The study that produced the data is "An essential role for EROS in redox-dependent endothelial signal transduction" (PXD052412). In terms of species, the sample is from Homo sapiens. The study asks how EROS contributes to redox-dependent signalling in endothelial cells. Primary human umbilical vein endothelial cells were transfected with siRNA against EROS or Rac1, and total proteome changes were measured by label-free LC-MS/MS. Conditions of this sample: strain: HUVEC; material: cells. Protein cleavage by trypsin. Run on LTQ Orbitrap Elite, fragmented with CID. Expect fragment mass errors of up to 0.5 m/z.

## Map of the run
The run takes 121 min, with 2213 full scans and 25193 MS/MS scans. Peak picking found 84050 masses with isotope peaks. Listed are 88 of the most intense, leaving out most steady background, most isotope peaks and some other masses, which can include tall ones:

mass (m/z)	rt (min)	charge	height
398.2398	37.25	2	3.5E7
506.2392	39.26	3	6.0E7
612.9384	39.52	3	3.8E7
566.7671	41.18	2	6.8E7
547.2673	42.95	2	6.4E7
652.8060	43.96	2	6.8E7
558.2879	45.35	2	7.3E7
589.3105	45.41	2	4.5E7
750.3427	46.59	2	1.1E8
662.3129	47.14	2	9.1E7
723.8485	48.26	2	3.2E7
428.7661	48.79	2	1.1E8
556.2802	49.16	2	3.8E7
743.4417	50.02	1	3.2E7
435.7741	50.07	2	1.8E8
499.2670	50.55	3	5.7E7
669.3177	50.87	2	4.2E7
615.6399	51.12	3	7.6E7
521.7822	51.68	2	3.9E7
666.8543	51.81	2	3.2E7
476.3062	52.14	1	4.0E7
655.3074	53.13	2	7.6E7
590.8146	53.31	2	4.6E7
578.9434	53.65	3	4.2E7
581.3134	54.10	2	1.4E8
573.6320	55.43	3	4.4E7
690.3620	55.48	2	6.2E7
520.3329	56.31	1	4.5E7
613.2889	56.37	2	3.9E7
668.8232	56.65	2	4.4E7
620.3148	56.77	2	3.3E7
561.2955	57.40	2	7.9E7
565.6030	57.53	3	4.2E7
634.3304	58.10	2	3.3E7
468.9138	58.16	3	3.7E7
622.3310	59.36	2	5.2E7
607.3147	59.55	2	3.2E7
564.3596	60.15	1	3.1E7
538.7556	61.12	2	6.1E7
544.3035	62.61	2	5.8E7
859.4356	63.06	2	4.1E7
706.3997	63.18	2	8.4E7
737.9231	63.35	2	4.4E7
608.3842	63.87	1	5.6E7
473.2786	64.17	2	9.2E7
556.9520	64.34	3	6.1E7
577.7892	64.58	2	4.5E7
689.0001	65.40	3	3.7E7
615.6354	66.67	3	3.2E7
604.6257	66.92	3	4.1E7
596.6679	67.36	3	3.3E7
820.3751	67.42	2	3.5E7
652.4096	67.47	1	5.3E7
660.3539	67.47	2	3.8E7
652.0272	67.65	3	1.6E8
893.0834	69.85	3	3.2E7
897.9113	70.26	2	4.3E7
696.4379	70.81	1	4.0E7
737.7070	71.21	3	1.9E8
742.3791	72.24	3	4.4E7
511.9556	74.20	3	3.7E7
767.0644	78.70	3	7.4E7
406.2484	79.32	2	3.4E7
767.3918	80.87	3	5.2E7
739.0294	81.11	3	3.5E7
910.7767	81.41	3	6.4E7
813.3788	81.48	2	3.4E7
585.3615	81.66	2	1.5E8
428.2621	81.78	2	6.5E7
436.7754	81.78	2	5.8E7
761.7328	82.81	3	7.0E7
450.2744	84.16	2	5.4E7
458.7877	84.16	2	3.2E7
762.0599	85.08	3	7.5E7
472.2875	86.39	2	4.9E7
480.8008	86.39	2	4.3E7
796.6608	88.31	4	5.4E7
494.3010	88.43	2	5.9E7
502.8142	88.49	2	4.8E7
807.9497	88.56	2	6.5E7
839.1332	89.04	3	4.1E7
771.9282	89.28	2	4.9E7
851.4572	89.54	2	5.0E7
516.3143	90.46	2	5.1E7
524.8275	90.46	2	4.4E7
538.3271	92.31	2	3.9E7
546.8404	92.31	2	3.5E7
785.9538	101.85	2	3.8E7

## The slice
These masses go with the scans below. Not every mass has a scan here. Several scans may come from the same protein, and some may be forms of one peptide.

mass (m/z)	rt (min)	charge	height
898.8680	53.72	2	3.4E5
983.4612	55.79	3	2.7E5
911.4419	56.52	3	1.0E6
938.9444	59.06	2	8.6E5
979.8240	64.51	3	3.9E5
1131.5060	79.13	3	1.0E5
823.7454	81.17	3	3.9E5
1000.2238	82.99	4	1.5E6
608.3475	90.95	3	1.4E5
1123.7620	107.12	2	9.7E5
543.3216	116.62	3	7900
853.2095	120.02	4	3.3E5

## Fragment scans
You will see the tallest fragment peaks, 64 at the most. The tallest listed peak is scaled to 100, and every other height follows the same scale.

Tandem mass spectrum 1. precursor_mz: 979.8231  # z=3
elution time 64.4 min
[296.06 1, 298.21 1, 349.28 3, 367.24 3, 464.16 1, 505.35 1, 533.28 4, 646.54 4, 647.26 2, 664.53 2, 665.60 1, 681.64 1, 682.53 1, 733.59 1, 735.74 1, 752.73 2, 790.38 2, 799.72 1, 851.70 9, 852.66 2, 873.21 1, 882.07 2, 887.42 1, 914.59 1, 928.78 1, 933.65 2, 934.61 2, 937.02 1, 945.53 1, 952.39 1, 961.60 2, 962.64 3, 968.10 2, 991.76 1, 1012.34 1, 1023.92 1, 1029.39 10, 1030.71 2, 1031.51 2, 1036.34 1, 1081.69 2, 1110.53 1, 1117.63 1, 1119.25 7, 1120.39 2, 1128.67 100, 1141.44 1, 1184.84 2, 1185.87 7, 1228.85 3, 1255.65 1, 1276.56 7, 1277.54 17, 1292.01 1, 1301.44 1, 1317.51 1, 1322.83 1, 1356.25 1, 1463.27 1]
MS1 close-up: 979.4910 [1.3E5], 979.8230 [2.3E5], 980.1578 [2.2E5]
Call: EPSAPSIPTPAYQ[+0.9840]SSPAGGHAPTPPTPAPR, fair
Fragment annotation:
[296.06 1 <none>, 298.21 1 <none>, 349.28 3 <none>, 367.24 3 <b4-H2O>, 464.16 1 <none>, 505.35 1 <none>, 533.28 4 <y17^3>, 646.54 4 <none>, 647.26 2 <none>, 664.53 2 <none>, 665.60 1 <none>, 681.64 1 <none>, 682.53 1 <none>, 733.59 1 <none>, 735.74 1 <none>, 752.73 2 <y23^3>, 790.38 2 <none>, 799.72 1 <none>, 851.70 9 <y26^3>, 852.66 2 <none>, 873.21 1 <none>, 882.07 2 <none>, 887.42 1 <none>, 914.59 1 <none>, 928.78 1 <none>, 933.65 2 <y9>, 934.61 2 <none>, 937.02 1 <none>, 945.53 1 <none>, 952.39 1 <none>, 961.60 2 <none>, 962.64 3 <none>, 968.10 2 <none>, 991.76 1 <none>, 1012.34 1 <none>, 1023.92 1 <none>, 1029.39 10 <y21^2>, 1030.71 2 <none>, 1031.51 2 <b11-NH3>, 1036.34 1 <none>, 1081.69 2 <none>, 1110.53 1 <none>, 1117.63 1 <none>, 1119.25 7 <none>, 1120.39 2 <none>, 1128.67 100 <y23^2>, 1141.44 1 <none>, 1184.84 2 <none>, 1185.87 7 <none>, 1228.85 3 <y25^2>, 1255.65 1 <none>, 1276.56 7 <none>, 1277.54 17 <y26^2>, 1292.01 1 <none>, 1301.44 1 <none>, 1317.51 1 <none>, 1322.83 1 <none>, 1356.25 1 <none>, 1463.27 1 <none>]

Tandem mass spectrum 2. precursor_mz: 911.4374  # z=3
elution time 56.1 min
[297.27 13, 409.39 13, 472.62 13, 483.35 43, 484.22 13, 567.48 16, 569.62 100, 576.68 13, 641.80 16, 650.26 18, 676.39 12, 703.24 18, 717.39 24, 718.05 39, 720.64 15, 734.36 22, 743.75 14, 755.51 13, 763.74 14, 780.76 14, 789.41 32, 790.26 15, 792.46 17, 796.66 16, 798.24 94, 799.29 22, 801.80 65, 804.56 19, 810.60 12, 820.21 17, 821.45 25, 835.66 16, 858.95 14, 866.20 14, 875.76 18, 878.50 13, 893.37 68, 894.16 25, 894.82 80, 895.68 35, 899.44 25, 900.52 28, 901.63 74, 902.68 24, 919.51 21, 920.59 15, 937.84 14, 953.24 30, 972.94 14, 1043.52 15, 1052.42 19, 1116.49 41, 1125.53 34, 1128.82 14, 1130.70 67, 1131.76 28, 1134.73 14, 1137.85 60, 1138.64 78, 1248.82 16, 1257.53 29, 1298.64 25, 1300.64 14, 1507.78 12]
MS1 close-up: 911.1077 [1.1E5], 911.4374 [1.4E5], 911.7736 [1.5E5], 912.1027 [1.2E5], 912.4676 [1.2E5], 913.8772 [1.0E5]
Call: DRAEEPMATEPAPAGAPGDLGSQPPAAK isolated at M+1, speculative; else DRAEEPMATEPAPAGAPGDLGSQ[+0.9840]PPAAK, speculative
Fragment annotation, taking the likeliest candidate:
[297.27 13 <none>, 409.39 13 <none>, 472.62 13 <none>, 483.35 43 <y5>, 484.22 13 <y5 M+1>, 567.48 16 <none>, 569.62 100 <y12^2>, 576.68 13 <none>, 641.80 16 <none>, 650.26 18 <none>, 676.39 12 <none>, 703.24 18 <none>, 717.39 24 <y16^2>, 718.05 39 <none>, 720.64 15 <none>, 734.36 22 <none>, 743.75 14 <none>, 755.51 13 <y8>, 763.74 14 <none>, 780.76 14 <none>, 789.41 32 <none>, 790.26 15 <none>, 792.46 17 <none>, 796.66 16 <none>, 798.24 94 <b16^2>, 799.29 22 <none>, 801.80 65 <y18^2>, 804.56 19 <none>, 810.60 12 <none>, 820.21 17 <none>, 821.45 25 <none>, 835.66 16 <none>, 858.95 14 <none>, 866.20 14 <y19^2 or b18-H2O^2>, 875.76 18 <none>, 878.50 13 <none>, 893.37 68 <none>, 894.16 25 <none>, 894.82 80 <none>, 895.68 35 <none>, 899.44 25 <none>, 900.52 28 <b8>, 901.63 74 <none>, 902.68 24 <none>, 919.51 21 <none>, 920.59 15 <none>, 937.84 14 <none>, 953.24 30 <none>, 972.94 14 <none>, 1043.52 15 <none>, 1052.42 19 <none>, 1116.49 41 <none>, 1125.53 34 <none>, 1128.82 14 <none>, 1130.70 67 <y24^2 or b10>, 1131.76 28 <none>, 1134.73 14 <none>, 1137.85 60 <y12>, 1138.64 78 <none>, 1248.82 16 <b26-H2O^2 or y14-NH3>, 1257.53 29 <none>, 1298.64 25 <b12>, 1300.64 14 <none>, 1507.78 12 <none>]

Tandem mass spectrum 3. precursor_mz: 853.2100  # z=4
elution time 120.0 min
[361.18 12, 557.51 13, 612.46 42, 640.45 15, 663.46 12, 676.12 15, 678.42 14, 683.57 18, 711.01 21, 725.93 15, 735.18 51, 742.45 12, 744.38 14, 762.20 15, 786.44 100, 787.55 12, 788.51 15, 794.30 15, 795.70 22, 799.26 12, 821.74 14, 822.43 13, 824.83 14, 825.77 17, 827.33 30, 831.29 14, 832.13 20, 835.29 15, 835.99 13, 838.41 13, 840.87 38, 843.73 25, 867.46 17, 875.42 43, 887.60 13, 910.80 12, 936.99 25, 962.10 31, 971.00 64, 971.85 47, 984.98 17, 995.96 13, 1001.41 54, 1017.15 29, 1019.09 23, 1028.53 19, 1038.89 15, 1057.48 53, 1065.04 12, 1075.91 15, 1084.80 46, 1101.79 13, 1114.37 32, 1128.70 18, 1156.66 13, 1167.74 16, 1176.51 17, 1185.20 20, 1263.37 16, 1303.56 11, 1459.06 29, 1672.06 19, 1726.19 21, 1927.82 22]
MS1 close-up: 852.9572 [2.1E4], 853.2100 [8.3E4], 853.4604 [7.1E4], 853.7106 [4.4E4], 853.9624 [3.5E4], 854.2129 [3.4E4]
Call: EATTLANGVLASLNLPAAIEDVSGDTVPQSILTK isolated at M+1, tentative; else EATTLAN[+0.9840]GVLASLNLPAAIEDVSGDTVPQSILTK, speculative
Fragment annotation, taking the likeliest candidate:
[361.18 12 <y3>, 557.51 13 <none>, 612.46 42 <none>, 640.45 15 <none>, 663.46 12 <none>, 676.12 15 <none>, 678.42 14 <none>, 683.57 18 <none>, 711.01 21 <none>, 725.93 15 <none>, 735.18 51 <b15^2>, 742.45 12 <none>, 744.38 14 <none>, 762.20 15 <none>, 786.44 100 <y7>, 787.55 12 <y7 M+1>, 788.51 15 <none>, 794.30 15 <none>, 795.70 22 <none>, 799.26 12 <none>, 821.74 14 <none>, 822.43 13 <none>, 824.83 14 <none>, 825.77 17 <none>, 827.33 30 <none>, 831.29 14 <none>, 832.13 20 <none>, 835.29 15 <none>, 835.99 13 <none>, 838.41 13 <none>, 840.87 38 <none>, 843.73 25 <none>, 867.46 17 <y8-H2O>, 875.42 43 <none>, 887.60 13 <none>, 910.80 12 <none>, 936.99 25 <none>, 962.10 31 <y19-H2O^2>, 971.00 64 <y19^2>, 971.85 47 <none>, 984.98 17 <none>, 995.96 13 <none>, 1001.41 54 <none>, 1017.15 29 <none>, 1019.09 23 <none>, 1028.53 19 <none>, 1038.89 15 <none>, 1057.48 53 <none>, 1065.04 12 <none>, 1075.91 15 <none>, 1084.80 46 <y21^2>, 1101.79 13 <y10>, 1114.37 32 <none>, 1128.70 18 <b12>, 1156.66 13 <none>, 1167.74 16 <none>, 1176.51 17 <none>, 1185.20 20 <none>, 1263.37 16 <none>, 1303.56 11 <none>, 1459.06 29 <none>, 1672.06 19 <none>, 1726.19 21 <none>, 1927.82 22 <none>]

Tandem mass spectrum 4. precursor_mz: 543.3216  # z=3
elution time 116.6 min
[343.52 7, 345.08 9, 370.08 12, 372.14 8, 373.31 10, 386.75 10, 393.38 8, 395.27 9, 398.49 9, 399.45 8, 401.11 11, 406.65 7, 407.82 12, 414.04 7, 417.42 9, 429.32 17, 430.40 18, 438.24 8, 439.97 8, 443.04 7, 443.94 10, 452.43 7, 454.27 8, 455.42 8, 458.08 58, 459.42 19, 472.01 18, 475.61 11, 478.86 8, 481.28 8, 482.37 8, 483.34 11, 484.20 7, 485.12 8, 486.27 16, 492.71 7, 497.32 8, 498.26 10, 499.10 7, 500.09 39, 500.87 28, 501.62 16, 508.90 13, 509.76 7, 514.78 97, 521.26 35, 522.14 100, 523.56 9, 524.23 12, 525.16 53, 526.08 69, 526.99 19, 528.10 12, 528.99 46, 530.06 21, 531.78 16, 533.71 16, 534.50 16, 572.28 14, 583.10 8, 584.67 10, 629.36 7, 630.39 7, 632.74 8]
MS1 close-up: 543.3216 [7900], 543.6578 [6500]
Call: AANIYPLSLLLNLGR, firm
Fragment annotation:
[343.52 7 <none>, 345.08 9 <none>, 370.08 12 <none>, 372.14 8 <none>, 373.31 10 <none>, 386.75 10 <none>, 393.38 8 <none>, 395.27 9 <none>, 398.49 9 <none>, 399.45 8 <none>, 401.11 11 <none>, 406.65 7 <none>, 407.82 12 <none>, 414.04 7 <none>, 417.42 9 <none>, 429.32 17 <none>, 430.40 18 <none>, 438.24 8 <none>, 439.97 8 <none>, 443.04 7 <none>, 443.94 10 <none>, 452.43 7 <none>, 454.27 8 <none>, 455.42 8 <none>, 458.08 58 <none>, 459.42 19 <y4>, 472.01 18 <none>, 475.61 11 <none>, 478.86 8 <none>, 481.28 8 <none>, 482.37 8 <none>, 483.34 11 <none>, 484.20 7 <none>, 485.12 8 <none>, 486.27 16 <none>, 492.71 7 <none>, 497.32 8 <none>, 498.26 10 <none>, 499.10 7 <none>, 500.09 39 <y9^2>, 500.87 28 <none>, 501.62 16 <none>, 508.90 13 <none>, 509.76 7 <none>, 514.78 97 <none>, 521.26 35 <none>, 522.14 100 <none>, 523.56 9 <none>, 524.23 12 <none>, 525.16 53 <none>, 526.08 69 <none>, 526.99 19 <none>, 528.10 12 <none>, 528.99 46 <b10^2>, 530.06 21 <none>, 531.78 16 <none>, 533.71 16 <none>, 534.50 16 <none>, 572.28 14 <y5>, 583.10 8 <none>, 584.67 10 <none>, 629.36 7 <none>, 630.39 7 <b6>, 632.74 8 <none>]

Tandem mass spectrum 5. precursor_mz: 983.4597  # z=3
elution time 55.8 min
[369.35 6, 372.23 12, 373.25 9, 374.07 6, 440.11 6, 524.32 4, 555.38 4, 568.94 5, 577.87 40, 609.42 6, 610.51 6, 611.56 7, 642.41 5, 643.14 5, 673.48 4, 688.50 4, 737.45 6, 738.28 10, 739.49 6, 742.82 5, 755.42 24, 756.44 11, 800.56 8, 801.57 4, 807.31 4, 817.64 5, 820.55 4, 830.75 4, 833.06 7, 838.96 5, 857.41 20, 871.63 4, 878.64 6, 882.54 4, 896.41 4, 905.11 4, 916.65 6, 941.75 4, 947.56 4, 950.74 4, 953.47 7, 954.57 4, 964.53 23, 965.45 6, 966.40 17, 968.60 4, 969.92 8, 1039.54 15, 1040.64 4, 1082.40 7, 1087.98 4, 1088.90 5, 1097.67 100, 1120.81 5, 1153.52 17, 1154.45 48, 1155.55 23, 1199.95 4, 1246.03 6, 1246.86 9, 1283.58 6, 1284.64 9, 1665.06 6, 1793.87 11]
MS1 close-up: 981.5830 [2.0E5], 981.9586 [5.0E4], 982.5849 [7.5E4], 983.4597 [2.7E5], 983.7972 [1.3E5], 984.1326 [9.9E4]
Call: QEQAGQLPTGGGPSQEVEPAEGPEEAAAGR isolated at M+1, good
Fragment annotation:
[369.35 6 <none>, 372.23 12 <none>, 373.25 9 <none>, 374.07 6 <none>, 440.11 6 <b4-NH3>, 524.32 4 <none>, 555.38 4 <none>, 568.94 5 <none>, 577.87 40 <y12^2>, 609.42 6 <none>, 610.51 6 <none>, 611.56 7 <none>, 642.41 5 <none>, 643.14 5 <none>, 673.48 4 <none>, 688.50 4 <none>, 737.45 6 <b7-H2O>, 738.28 10 <b7-NH3>, 739.49 6 <none>, 742.82 5 <none>, 755.42 24 <b7>, 756.44 11 <none>, 800.56 8 <y8>, 801.57 4 <y8 M+1>, 807.31 4 <none>, 817.64 5 <none>, 820.55 4 <y16^2>, 830.75 4 <none>, 833.06 7 <b17^2>, 838.96 5 <none>, 857.41 20 <y9>, 871.63 4 <none>, 878.64 6 <none>, 882.54 4 <none>, 896.41 4 <none>, 905.11 4 <none>, 916.65 6 <none>, 941.75 4 <none>, 947.56 4 <none>, 950.74 4 <none>, 953.47 7 <b9>, 954.57 4 <b9 M+1>, 964.53 23 <none>, 965.45 6 <none>, 966.40 17 <none>, 968.60 4 <none>, 969.92 8 <y20^2>, 1039.54 15 <none>, 1040.64 4 <none>, 1082.40 7 <none>, 1087.98 4 <y23-H2O^2>, 1088.90 5 <none>, 1097.67 100 <none>, 1120.81 5 <none>, 1153.52 17 <y24^2>, 1154.45 48 <y12>, 1155.55 23 <y12 M+1>, 1199.95 4 <none>, 1246.03 6 <y26^2>, 1246.86 9 <none>, 1283.58 6 <y13>, 1284.64 9 <none>, 1665.06 6 <none>, 1793.87 11 <b18>]

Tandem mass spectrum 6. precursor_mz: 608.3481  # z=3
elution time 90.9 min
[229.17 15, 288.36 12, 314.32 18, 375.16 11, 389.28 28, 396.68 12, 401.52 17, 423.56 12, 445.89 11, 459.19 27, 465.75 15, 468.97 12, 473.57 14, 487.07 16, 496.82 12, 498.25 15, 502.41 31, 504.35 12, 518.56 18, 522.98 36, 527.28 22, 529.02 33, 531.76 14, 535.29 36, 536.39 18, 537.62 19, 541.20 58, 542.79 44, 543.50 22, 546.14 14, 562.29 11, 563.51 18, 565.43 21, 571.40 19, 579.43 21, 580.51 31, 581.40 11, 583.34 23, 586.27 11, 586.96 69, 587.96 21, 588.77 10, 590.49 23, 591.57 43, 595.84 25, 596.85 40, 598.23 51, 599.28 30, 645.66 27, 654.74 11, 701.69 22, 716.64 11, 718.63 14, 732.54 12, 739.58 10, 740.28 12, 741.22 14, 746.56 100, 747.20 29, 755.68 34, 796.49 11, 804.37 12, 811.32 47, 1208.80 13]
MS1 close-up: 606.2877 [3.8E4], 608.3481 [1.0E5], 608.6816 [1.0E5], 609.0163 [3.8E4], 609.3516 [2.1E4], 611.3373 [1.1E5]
Call: AIEPLSGPLDGGTLLTIR, speculative
Fragment annotation:
[229.17 15 <none>, 288.36 12 <y2>, 314.32 18 <b3>, 375.16 11 <none>, 389.28 28 <y3>, 396.68 12 <none>, 401.52 17 <none>, 423.56 12 <none>, 445.89 11 <none>, 459.19 27 <none>, 465.75 15 <none>, 468.97 12 <none>, 473.57 14 <y9^2>, 487.07 16 <none>, 496.82 12 <none>, 498.25 15 <none>, 502.41 31 <y4>, 504.35 12 <none>, 518.56 18 <none>, 522.98 36 <none>, 527.28 22 <none>, 529.02 33 <none>, 531.76 14 <none>, 535.29 36 <none>, 536.39 18 <none>, 537.62 19 <none>, 541.20 58 <none>, 542.79 44 <none>, 543.50 22 <none>, 546.14 14 <none>, 562.29 11 <none>, 563.51 18 <none>, 565.43 21 <none>, 571.40 19 <none>, 579.43 21 <none>, 580.51 31 <none>, 581.40 11 <none>, 583.34 23 <none>, 586.27 11 <none>, 586.96 69 <none>, 587.96 21 <none>, 588.77 10 <none>, 590.49 23 <none>, 591.57 43 <none>, 595.84 25 <b13-H2O^2>, 596.85 40 <none>, 598.23 51 <none>, 599.28 30 <none>, 645.66 27 <none>, 654.74 11 <none>, 701.69 22 <none>, 716.64 11 <y6>, 718.63 14 <none>, 732.54 12 <none>, 739.58 10 <none>, 740.28 12 <none>, 741.22 14 <none>, 746.56 100 <none>, 747.20 29 <none>, 755.68 34 <y15^2>, 796.49 11 <none>, 804.37 12 <none>, 811.32 47 <none>, 1208.80 13 <b13>]

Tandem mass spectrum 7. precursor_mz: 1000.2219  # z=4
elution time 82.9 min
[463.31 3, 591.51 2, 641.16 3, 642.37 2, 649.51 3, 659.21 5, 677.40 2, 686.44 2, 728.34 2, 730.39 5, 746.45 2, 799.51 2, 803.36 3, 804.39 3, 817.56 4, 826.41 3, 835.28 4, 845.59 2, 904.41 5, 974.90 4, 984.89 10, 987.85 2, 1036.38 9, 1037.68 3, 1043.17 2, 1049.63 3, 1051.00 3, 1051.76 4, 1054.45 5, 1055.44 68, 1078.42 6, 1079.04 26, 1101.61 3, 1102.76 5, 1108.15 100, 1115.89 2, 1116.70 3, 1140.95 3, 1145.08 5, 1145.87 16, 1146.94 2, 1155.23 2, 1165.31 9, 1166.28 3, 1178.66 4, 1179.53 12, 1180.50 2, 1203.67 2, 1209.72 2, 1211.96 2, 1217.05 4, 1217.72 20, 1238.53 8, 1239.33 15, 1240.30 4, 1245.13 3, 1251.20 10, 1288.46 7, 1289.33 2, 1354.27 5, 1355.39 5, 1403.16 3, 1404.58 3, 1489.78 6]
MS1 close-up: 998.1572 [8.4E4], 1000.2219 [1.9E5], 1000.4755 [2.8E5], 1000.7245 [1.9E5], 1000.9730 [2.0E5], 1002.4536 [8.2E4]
Call: FTVDTISAGQGDVMVFVEDPEGNKEEAQVTPDSDKNK isolated at M+1, tentative; else FTVDTISAGQGDVMVFVEDPEGNKEEAQ[+0.9840]VTPDSDKNK, speculative; else FTVDTISAGQGDVMVFVEDPEGN[+0.9840]KEEAQVTPDSDKNK, speculative
Fragment annotation, taking the likeliest candidate:
[463.31 3 <b4>, 591.51 2 <y5>, 641.16 3 <none>, 642.37 2 <none>, 649.51 3 <none>, 659.21 5 <none>, 677.40 2 <b6>, 686.44 2 <none>, 728.34 2 <none>, 730.39 5 <none>, 746.45 2 <b7-H2O>, 799.51 2 <none>, 803.36 3 <y7>, 804.39 3 <none>, 817.56 4 <none>, 826.41 3 <none>, 835.28 4 <b8>, 845.59 2 <none>, 904.41 5 <y8>, 974.90 4 <none>, 984.89 10 <y18-H2O^2 or y18-NH3^2>, 987.85 2 <none>, 1036.38 9 <none>, 1037.68 3 <none>, 1043.17 2 <none>, 1049.63 3 <none>, 1051.00 3 <y19^2>, 1051.76 4 <none>, 1054.45 5 <none>, 1055.44 68 <b20^2>, 1078.42 6 <none>, 1079.04 26 <none>, 1101.61 3 <none>, 1102.76 5 <none>, 1108.15 100 <none>, 1115.89 2 <none>, 1116.70 3 <none>, 1140.95 3 <none>, 1145.08 5 <none>, 1145.87 16 <none>, 1146.94 2 <none>, 1155.23 2 <none>, 1165.31 9 <y21^2>, 1166.28 3 <none>, 1178.66 4 <none>, 1179.53 12 <none>, 1180.50 2 <none>, 1203.67 2 <none>, 1209.72 2 <none>, 1211.96 2 <none>, 1217.05 4 <none>, 1217.72 20 <y34^3>, 1238.53 8 <y22^2>, 1239.33 15 <none>, 1240.30 4 <none>, 1245.13 3 <none>, 1251.20 10 <none>, 1288.46 7 <none>, 1289.33 2 <none>, 1354.27 5 <none>, 1355.39 5 <none>, 1403.16 3 <y25^2>, 1404.58 3 <none>, 1489.78 6 <none>]

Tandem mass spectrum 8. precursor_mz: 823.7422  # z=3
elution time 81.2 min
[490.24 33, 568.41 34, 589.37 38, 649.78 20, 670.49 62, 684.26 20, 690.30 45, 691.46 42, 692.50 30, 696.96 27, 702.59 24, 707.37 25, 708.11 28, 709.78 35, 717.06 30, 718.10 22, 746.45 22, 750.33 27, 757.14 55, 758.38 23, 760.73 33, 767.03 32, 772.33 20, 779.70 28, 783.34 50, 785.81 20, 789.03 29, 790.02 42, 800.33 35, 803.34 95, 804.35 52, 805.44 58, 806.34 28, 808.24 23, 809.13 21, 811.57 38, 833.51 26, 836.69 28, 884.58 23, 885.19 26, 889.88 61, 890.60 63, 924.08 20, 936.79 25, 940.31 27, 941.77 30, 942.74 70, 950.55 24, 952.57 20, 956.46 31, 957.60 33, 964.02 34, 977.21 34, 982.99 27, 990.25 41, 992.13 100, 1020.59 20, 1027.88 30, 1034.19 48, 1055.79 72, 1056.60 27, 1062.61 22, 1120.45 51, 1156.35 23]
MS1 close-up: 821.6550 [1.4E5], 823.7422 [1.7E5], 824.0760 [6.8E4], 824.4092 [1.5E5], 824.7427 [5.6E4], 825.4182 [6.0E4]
Call: GTAEGAVDAMLLHGQDVITVSNGGR isolated at M+1, tentative; else GTAEGAVDAMLLHGQ[+0.9840]DVITVSNGGR, speculative; else GTAEGAVDAMLLHGQDVITVSN[+0.9840]GGR, speculative
Fragment annotation, taking the likeliest candidate:
[490.24 33 <y5>, 568.41 34 <none>, 589.37 38 <y6>, 649.78 20 <none>, 670.49 62 <y13^2>, 684.26 20 <none>, 690.30 45 <y7>, 691.46 42 <none>, 692.50 30 <none>, 696.96 27 <none>, 702.59 24 <none>, 707.37 25 <none>, 708.11 28 <none>, 709.78 35 <none>, 717.06 30 <none>, 718.10 22 <none>, 746.45 22 <none>, 750.33 27 <none>, 757.14 55 <none>, 758.38 23 <none>, 760.73 33 <none>, 767.03 32 <none>, 772.33 20 <b9>, 779.70 28 <none>, 783.34 50 <y15^2>, 785.81 20 <none>, 789.03 29 <none>, 790.02 42 <none>, 800.33 35 <none>, 803.34 95 <y8>, 804.35 52 <y8 M+1>, 805.44 58 <none>, 806.34 28 <none>, 808.24 23 <none>, 809.13 21 <none>, 811.57 38 <none>, 833.51 26 <b17^2>, 836.69 28 <none>, 884.58 23 <y17^2>, 885.19 26 <none>, 889.88 61 <b18^2>, 890.60 63 <none>, 924.08 20 <none>, 936.79 25 <none>, 940.31 27 <b19^2>, 941.77 30 <none>, 942.74 70 <none>, 950.55 24 <none>, 952.57 20 <none>, 956.46 31 <none>, 957.60 33 <none>, 964.02 34 <none>, 977.21 34 <none>, 982.99 27 <none>, 990.25 41 <b20^2>, 992.13 100 <none>, 1020.59 20 <none>, 1027.88 30 <none>, 1034.19 48 <none>, 1055.79 72 <y21^2>, 1056.60 27 <none>, 1062.61 22 <none>, 1120.45 51 <y22^2>, 1156.35 23 <none>]

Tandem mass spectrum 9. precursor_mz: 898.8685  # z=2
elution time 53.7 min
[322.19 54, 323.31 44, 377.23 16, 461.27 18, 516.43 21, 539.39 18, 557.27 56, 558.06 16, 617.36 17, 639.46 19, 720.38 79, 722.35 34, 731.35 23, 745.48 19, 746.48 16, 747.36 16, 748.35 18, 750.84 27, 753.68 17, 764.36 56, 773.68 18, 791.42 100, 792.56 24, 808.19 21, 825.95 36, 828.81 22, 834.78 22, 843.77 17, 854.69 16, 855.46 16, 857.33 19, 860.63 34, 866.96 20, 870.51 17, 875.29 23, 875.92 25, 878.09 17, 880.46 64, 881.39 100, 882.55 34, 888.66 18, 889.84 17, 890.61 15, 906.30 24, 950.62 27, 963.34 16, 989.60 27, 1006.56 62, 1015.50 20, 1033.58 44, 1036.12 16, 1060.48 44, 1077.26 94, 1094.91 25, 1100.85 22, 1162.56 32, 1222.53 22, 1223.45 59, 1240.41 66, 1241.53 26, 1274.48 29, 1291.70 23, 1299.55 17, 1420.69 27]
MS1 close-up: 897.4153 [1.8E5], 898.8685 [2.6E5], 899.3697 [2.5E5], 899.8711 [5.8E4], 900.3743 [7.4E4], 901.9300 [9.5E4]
Call: WEAGIYANQEEEDNE, firm
Fragment annotation:
[322.19 54 <none>, 323.31 44 <none>, 377.23 16 <y3>, 461.27 18 <none>, 516.43 21 <none>, 539.39 18 <b5-H2O>, 557.27 56 <b5>, 558.06 16 <none>, 617.36 17 <none>, 639.46 19 <none>, 720.38 79 <b6>, 722.35 34 <none>, 731.35 23 <none>, 745.48 19 <none>, 746.48 16 <none>, 747.36 16 <none>, 748.35 18 <none>, 750.84 27 <none>, 753.68 17 <none>, 764.36 56 <y6>, 773.68 18 <none>, 791.42 100 <b7>, 792.56 24 <b7 M+1>, 808.19 21 <none>, 825.95 36 <none>, 828.81 22 <none>, 834.78 22 <none>, 843.77 17 <none>, 854.69 16 <none>, 855.46 16 <none>, 857.33 19 <none>, 860.63 34 <none>, 866.96 20 <none>, 870.51 17 <none>, 875.29 23 <y7-NH3>, 875.92 25 <none>, 878.09 17 <none>, 880.46 64 <none>, 881.39 100 <none>, 882.55 34 <none>, 888.66 18 <none>, 889.84 17 <none>, 890.61 15 <none>, 906.30 24 <none>, 950.62 27 <none>, 963.34 16 <none>, 989.60 27 <none>, 1006.56 62 <y8>, 1015.50 20 <b9-H2O>, 1033.58 44 <b9>, 1036.12 16 <none>, 1060.48 44 <none>, 1077.26 94 <y9>, 1094.91 25 <none>, 1100.85 22 <none>, 1162.56 32 <b10>, 1222.53 22 <y10-H2O>, 1223.45 59 <none>, 1240.41 66 <y10>, 1241.53 26 <y10 M+1>, 1274.48 29 <b11-NH3>, 1291.70 23 <b11>, 1299.55 17 <none>, 1420.69 27 <b12>]

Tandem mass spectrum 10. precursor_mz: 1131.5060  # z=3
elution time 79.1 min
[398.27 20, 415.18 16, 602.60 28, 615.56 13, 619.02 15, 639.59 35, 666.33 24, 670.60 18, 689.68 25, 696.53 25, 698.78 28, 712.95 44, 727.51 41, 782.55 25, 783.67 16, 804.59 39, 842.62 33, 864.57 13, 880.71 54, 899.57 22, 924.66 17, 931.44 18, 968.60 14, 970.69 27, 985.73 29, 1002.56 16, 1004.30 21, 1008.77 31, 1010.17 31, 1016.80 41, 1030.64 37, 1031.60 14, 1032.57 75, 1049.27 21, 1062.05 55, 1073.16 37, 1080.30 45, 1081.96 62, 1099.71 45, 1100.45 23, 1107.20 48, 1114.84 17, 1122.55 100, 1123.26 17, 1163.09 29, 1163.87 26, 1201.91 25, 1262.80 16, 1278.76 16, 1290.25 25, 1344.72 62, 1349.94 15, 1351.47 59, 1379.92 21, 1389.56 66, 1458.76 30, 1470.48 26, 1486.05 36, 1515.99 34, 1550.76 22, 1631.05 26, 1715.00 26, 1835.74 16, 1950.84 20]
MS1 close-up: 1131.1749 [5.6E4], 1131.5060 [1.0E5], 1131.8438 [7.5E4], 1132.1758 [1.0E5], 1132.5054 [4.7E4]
Call: SVVGHDVSVSVETQGDDWDTDPDFVNDISEK isolated at M+1, tentative; else SVVGHDVSVSVETQ[+0.9840]GDDWDTDPDFVNDISEK, speculative
The extra dalton could be deamidation or an isotope peak.
Fragment annotation, taking the likeliest candidate:
[398.27 20 <none>, 415.18 16 <none>, 602.60 28 <none>, 615.56 13 <none>, 619.02 15 <none>, 639.59 35 <none>, 666.33 24 <none>, 670.60 18 <none>, 689.68 25 <none>, 696.53 25 <none>, 698.78 28 <none>, 712.95 44 <b14^2>, 727.51 41 <none>, 782.55 25 <none>, 783.67 16 <none>, 804.59 39 <y7>, 842.62 33 <none>, 864.57 13 <none>, 880.71 54 <b9>, 899.57 22 <none>, 924.66 17 <none>, 931.44 18 <none>, 968.60 14 <none>, 970.69 27 <none>, 985.73 29 <none>, 1002.56 16 <none>, 1004.30 21 <none>, 1008.77 31 <none>, 1010.17 31 <none>, 1016.80 41 <none>, 1030.64 37 <none>, 1031.60 14 <none>, 1032.57 75 <none>, 1049.27 21 <none>, 1062.05 55 <none>, 1073.16 37 <none>, 1080.30 45 <none>, 1081.96 62 <none>, 1099.71 45 <none>, 1100.45 23 <none>, 1107.20 48 <none>, 1114.84 17 <none>, 1122.55 100 <none>, 1123.26 17 <none>, 1163.09 29 <none>, 1163.87 26 <none>, 1201.91 25 <none>, 1262.80 16 <none>, 1278.76 16 <y11>, 1290.25 25 <none>, 1344.72 62 <none>, 1349.94 15 <y24^2>, 1351.47 59 <none>, 1379.92 21 <y12>, 1389.56 66 <none>, 1458.76 30 <b27^2>, 1470.48 26 <none>, 1486.05 36 <none>, 1515.99 34 <none>, 1550.76 22 <none>, 1631.05 26 <none>, 1715.00 26 <none>, 1835.74 16 <none>, 1950.84 20 <y17-NH3>]

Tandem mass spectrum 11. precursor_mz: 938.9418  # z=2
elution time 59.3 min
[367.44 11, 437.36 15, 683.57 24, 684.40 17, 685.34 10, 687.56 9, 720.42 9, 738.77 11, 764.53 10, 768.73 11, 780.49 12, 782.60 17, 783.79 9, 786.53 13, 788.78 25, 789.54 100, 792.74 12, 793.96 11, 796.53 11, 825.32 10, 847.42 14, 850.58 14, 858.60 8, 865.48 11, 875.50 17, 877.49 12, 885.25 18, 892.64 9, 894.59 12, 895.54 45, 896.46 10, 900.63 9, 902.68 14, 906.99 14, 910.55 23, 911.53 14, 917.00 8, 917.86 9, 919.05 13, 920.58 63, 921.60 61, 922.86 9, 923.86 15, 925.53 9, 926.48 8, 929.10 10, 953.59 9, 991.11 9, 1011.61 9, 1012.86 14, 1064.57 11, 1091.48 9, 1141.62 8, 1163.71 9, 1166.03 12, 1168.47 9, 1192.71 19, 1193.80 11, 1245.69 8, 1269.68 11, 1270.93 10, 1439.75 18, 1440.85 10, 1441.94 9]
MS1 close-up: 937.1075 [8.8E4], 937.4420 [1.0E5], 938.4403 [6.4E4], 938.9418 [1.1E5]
Call: WLHGLESQIQ[+0.9840]SDDYGK, fair; else WLHGLESQIQSDDYGK isolated at M+1, speculative
The extra dalton could be deamidation or an isotope peak.
Fragment annotation, taking the likeliest candidate:
[367.44 11 <y3>, 437.36 15 <b3>, 683.57 24 <none>, 684.40 17 <none>, 685.34 10 <none>, 687.56 9 <none>, 720.42 9 <none>, 738.77 11 <none>, 764.53 10 <none>, 768.73 11 <none>, 780.49 12 <none>, 782.60 17 <none>, 783.79 9 <none>, 786.53 13 <none>, 788.78 25 <none>, 789.54 100 <y14^2>, 792.74 12 <none>, 793.96 11 <none>, 796.53 11 <none>, 825.32 10 <none>, 847.42 14 <none>, 850.58 14 <none>, 858.60 8 <none>, 865.48 11 <none>, 875.50 17 <none>, 877.49 12 <none>, 885.25 18 <none>, 892.64 9 <none>, 894.59 12 <none>, 895.54 45 <none>, 896.46 10 <none>, 900.63 9 <none>, 902.68 14 <none>, 906.99 14 <none>, 910.55 23 <none>, 911.53 14 <none>, 917.00 8 <none>, 917.86 9 <none>, 919.05 13 <none>, 920.58 63 <none>, 921.60 61 <none>, 922.86 9 <none>, 923.86 15 <none>, 925.53 9 <none>, 926.48 8 <none>, 929.10 10 <none>, 953.59 9 <none>, 991.11 9 <none>, 1011.61 9 <none>, 1012.86 14 <none>, 1064.57 11 <b9>, 1091.48 9 <none>, 1141.62 8 <y10>, 1163.71 9 <none>, 1166.03 12 <none>, 1168.47 9 <none>, 1192.71 19 <none>, 1193.80 11 <none>, 1245.69 8 <none>, 1269.68 11 <none>, 1270.93 10 <none>, 1439.75 18 <none>, 1440.85 10 <none>, 1441.94 9 <none>]

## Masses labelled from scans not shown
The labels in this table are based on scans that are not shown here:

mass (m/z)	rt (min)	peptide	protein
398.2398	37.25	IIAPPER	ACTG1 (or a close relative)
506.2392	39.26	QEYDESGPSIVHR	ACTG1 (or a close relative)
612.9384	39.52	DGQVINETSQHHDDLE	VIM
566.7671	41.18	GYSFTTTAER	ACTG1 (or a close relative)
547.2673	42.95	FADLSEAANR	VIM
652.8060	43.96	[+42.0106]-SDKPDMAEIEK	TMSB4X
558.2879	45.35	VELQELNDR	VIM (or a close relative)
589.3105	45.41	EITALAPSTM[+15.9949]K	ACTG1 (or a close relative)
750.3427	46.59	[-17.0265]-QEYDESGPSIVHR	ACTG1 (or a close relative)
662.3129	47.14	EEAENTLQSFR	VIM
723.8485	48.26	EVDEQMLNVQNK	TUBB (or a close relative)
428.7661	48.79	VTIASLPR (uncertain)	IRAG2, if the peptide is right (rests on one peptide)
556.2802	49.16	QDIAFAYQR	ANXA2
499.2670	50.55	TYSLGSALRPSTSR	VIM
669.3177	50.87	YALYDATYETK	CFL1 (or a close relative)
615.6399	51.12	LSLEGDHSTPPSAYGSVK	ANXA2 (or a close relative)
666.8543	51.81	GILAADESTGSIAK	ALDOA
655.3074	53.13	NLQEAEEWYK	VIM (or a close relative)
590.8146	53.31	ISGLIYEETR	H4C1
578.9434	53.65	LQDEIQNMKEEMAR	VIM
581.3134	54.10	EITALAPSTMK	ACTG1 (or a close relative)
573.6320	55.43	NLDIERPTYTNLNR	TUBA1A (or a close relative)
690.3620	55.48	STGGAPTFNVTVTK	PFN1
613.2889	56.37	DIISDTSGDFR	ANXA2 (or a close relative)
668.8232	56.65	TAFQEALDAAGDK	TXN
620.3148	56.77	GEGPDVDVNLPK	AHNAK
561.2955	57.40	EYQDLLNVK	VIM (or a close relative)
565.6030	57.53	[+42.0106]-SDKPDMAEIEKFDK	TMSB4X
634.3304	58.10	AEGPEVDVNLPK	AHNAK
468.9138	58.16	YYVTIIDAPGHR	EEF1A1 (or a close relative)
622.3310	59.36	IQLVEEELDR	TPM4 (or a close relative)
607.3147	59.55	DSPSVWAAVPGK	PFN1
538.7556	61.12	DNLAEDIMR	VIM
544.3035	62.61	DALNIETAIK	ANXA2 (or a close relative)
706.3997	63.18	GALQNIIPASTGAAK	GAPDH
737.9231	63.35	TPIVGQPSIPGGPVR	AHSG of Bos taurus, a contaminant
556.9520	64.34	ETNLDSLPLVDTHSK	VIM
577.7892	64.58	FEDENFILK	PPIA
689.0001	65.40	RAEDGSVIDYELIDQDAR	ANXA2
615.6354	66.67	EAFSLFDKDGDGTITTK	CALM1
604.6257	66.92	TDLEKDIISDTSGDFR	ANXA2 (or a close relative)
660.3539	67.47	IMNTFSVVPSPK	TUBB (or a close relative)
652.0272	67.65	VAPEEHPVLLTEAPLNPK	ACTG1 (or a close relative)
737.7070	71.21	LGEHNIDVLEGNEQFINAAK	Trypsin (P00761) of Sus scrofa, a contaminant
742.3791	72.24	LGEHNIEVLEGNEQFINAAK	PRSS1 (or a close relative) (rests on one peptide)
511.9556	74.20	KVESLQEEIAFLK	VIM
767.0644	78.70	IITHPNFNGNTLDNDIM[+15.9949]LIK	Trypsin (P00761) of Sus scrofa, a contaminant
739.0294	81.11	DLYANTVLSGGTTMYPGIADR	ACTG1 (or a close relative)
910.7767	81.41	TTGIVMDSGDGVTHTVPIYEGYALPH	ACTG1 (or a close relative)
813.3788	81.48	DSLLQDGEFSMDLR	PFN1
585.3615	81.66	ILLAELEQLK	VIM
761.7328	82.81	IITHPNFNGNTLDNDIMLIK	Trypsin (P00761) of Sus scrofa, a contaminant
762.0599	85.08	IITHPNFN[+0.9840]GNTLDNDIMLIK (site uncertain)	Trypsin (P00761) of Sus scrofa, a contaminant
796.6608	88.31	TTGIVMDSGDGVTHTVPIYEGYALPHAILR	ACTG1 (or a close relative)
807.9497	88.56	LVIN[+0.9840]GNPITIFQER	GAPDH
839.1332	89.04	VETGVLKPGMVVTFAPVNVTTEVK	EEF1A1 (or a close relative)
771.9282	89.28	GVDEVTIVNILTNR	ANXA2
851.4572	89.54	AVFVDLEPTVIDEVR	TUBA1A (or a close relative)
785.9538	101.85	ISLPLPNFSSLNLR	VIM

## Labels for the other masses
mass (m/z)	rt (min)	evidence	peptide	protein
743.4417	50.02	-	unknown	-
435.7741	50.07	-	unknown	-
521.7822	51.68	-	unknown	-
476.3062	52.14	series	likely an ethoxylated polymer, one of a series with steps of C2H4O	-
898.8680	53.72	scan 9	WEAGIYANQEEEDNE	PALM2AKAP2
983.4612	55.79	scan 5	QEQAGQLPTGGGPSQEVEPAEGPEEAAAGR isolated at M+1	PIEZO1
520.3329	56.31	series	likely an ethoxylated polymer, one of a series with steps of C2H4O	-
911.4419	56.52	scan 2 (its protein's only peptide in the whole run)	DRAEEPMATEPAPAGAPGDLGSQPPAAK isolated at M+1 (only a guess)	CLUH, if the peptide is right (rests on one peptide)
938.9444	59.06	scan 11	WLHGLESQIQ[+0.9840]SDDYGK (uncertain)	SPTBN1
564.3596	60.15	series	likely an ethoxylated polymer, one of a series with steps of C2H4O	-
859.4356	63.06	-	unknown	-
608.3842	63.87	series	likely an ethoxylated polymer, one of a series with steps of C2H4O	-
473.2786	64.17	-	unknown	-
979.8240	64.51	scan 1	EPSAPSIPTPAYQ[+0.9840]SSPAGGHAPTPPTPAPR (uncertain)	PDCD6IP, if the peptide is right
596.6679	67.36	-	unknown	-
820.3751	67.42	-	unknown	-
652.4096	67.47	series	likely an ethoxylated polymer, one of a series with steps of C2H4O	-
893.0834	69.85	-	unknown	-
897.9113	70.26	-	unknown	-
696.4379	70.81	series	likely an ethoxylated polymer, one of a series with steps of C2H4O	-
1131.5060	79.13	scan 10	SVVGHDVSVSVETQGDDWDTDPDFVNDISEK isolated at M+1 (only a guess)	HCLS1, if the peptide is right
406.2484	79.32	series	likely an ethoxylated polymer, one of a series with steps of C2H4O	-
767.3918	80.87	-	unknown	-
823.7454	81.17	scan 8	GTAEGAVDAMLLHGQDVITVSNGGR isolated at M+1 (only a guess)	EMC1, if the peptide is right
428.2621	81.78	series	likely an ethoxylated polymer, one of a series with steps of C2H4O	-
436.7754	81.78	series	likely an ethoxylated polymer, one of a series with steps of C2H4O	-
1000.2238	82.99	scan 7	FTVDTISAGQGDVMVFVEDPEGNKEEAQVTPDSDKNK isolated at M+1 (only a guess)	FLNB, if the peptide is right
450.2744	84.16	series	likely an ethoxylated polymer, one of a series with steps of C2H4O	-
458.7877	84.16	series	likely an ethoxylated polymer, one of a series with steps of C2H4O	-
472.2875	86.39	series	likely an ethoxylated polymer, one of a series with steps of C2H4O	-
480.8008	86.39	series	likely an ethoxylated polymer, one of a series with steps of C2H4O	-
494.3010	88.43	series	likely an ethoxylated polymer, one of a series with steps of C2H4O	-
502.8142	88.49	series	likely an ethoxylated polymer, one of a series with steps of C2H4O	-
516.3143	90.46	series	likely an ethoxylated polymer, one of a series with steps of C2H4O	-
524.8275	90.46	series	likely an ethoxylated polymer, one of a series with steps of C2H4O	-
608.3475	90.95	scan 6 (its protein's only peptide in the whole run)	AIEPLSGPLDGGTLLTIR (only a guess)	PLXND1, if the peptide is right (rests on one peptide)
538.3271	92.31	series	likely an ethoxylated polymer, one of a series with steps of C2H4O	-
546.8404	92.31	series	likely an ethoxylated polymer, one of a series with steps of C2H4O	-
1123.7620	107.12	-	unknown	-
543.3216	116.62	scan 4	AANIYPLSLLLNLGR	SLC9A6
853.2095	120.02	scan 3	EATTLANGVLASLNLPAAIEDVSGDTVPQSILTK isolated at M+1 (only a guess)	PDCD6IP, if the peptide is right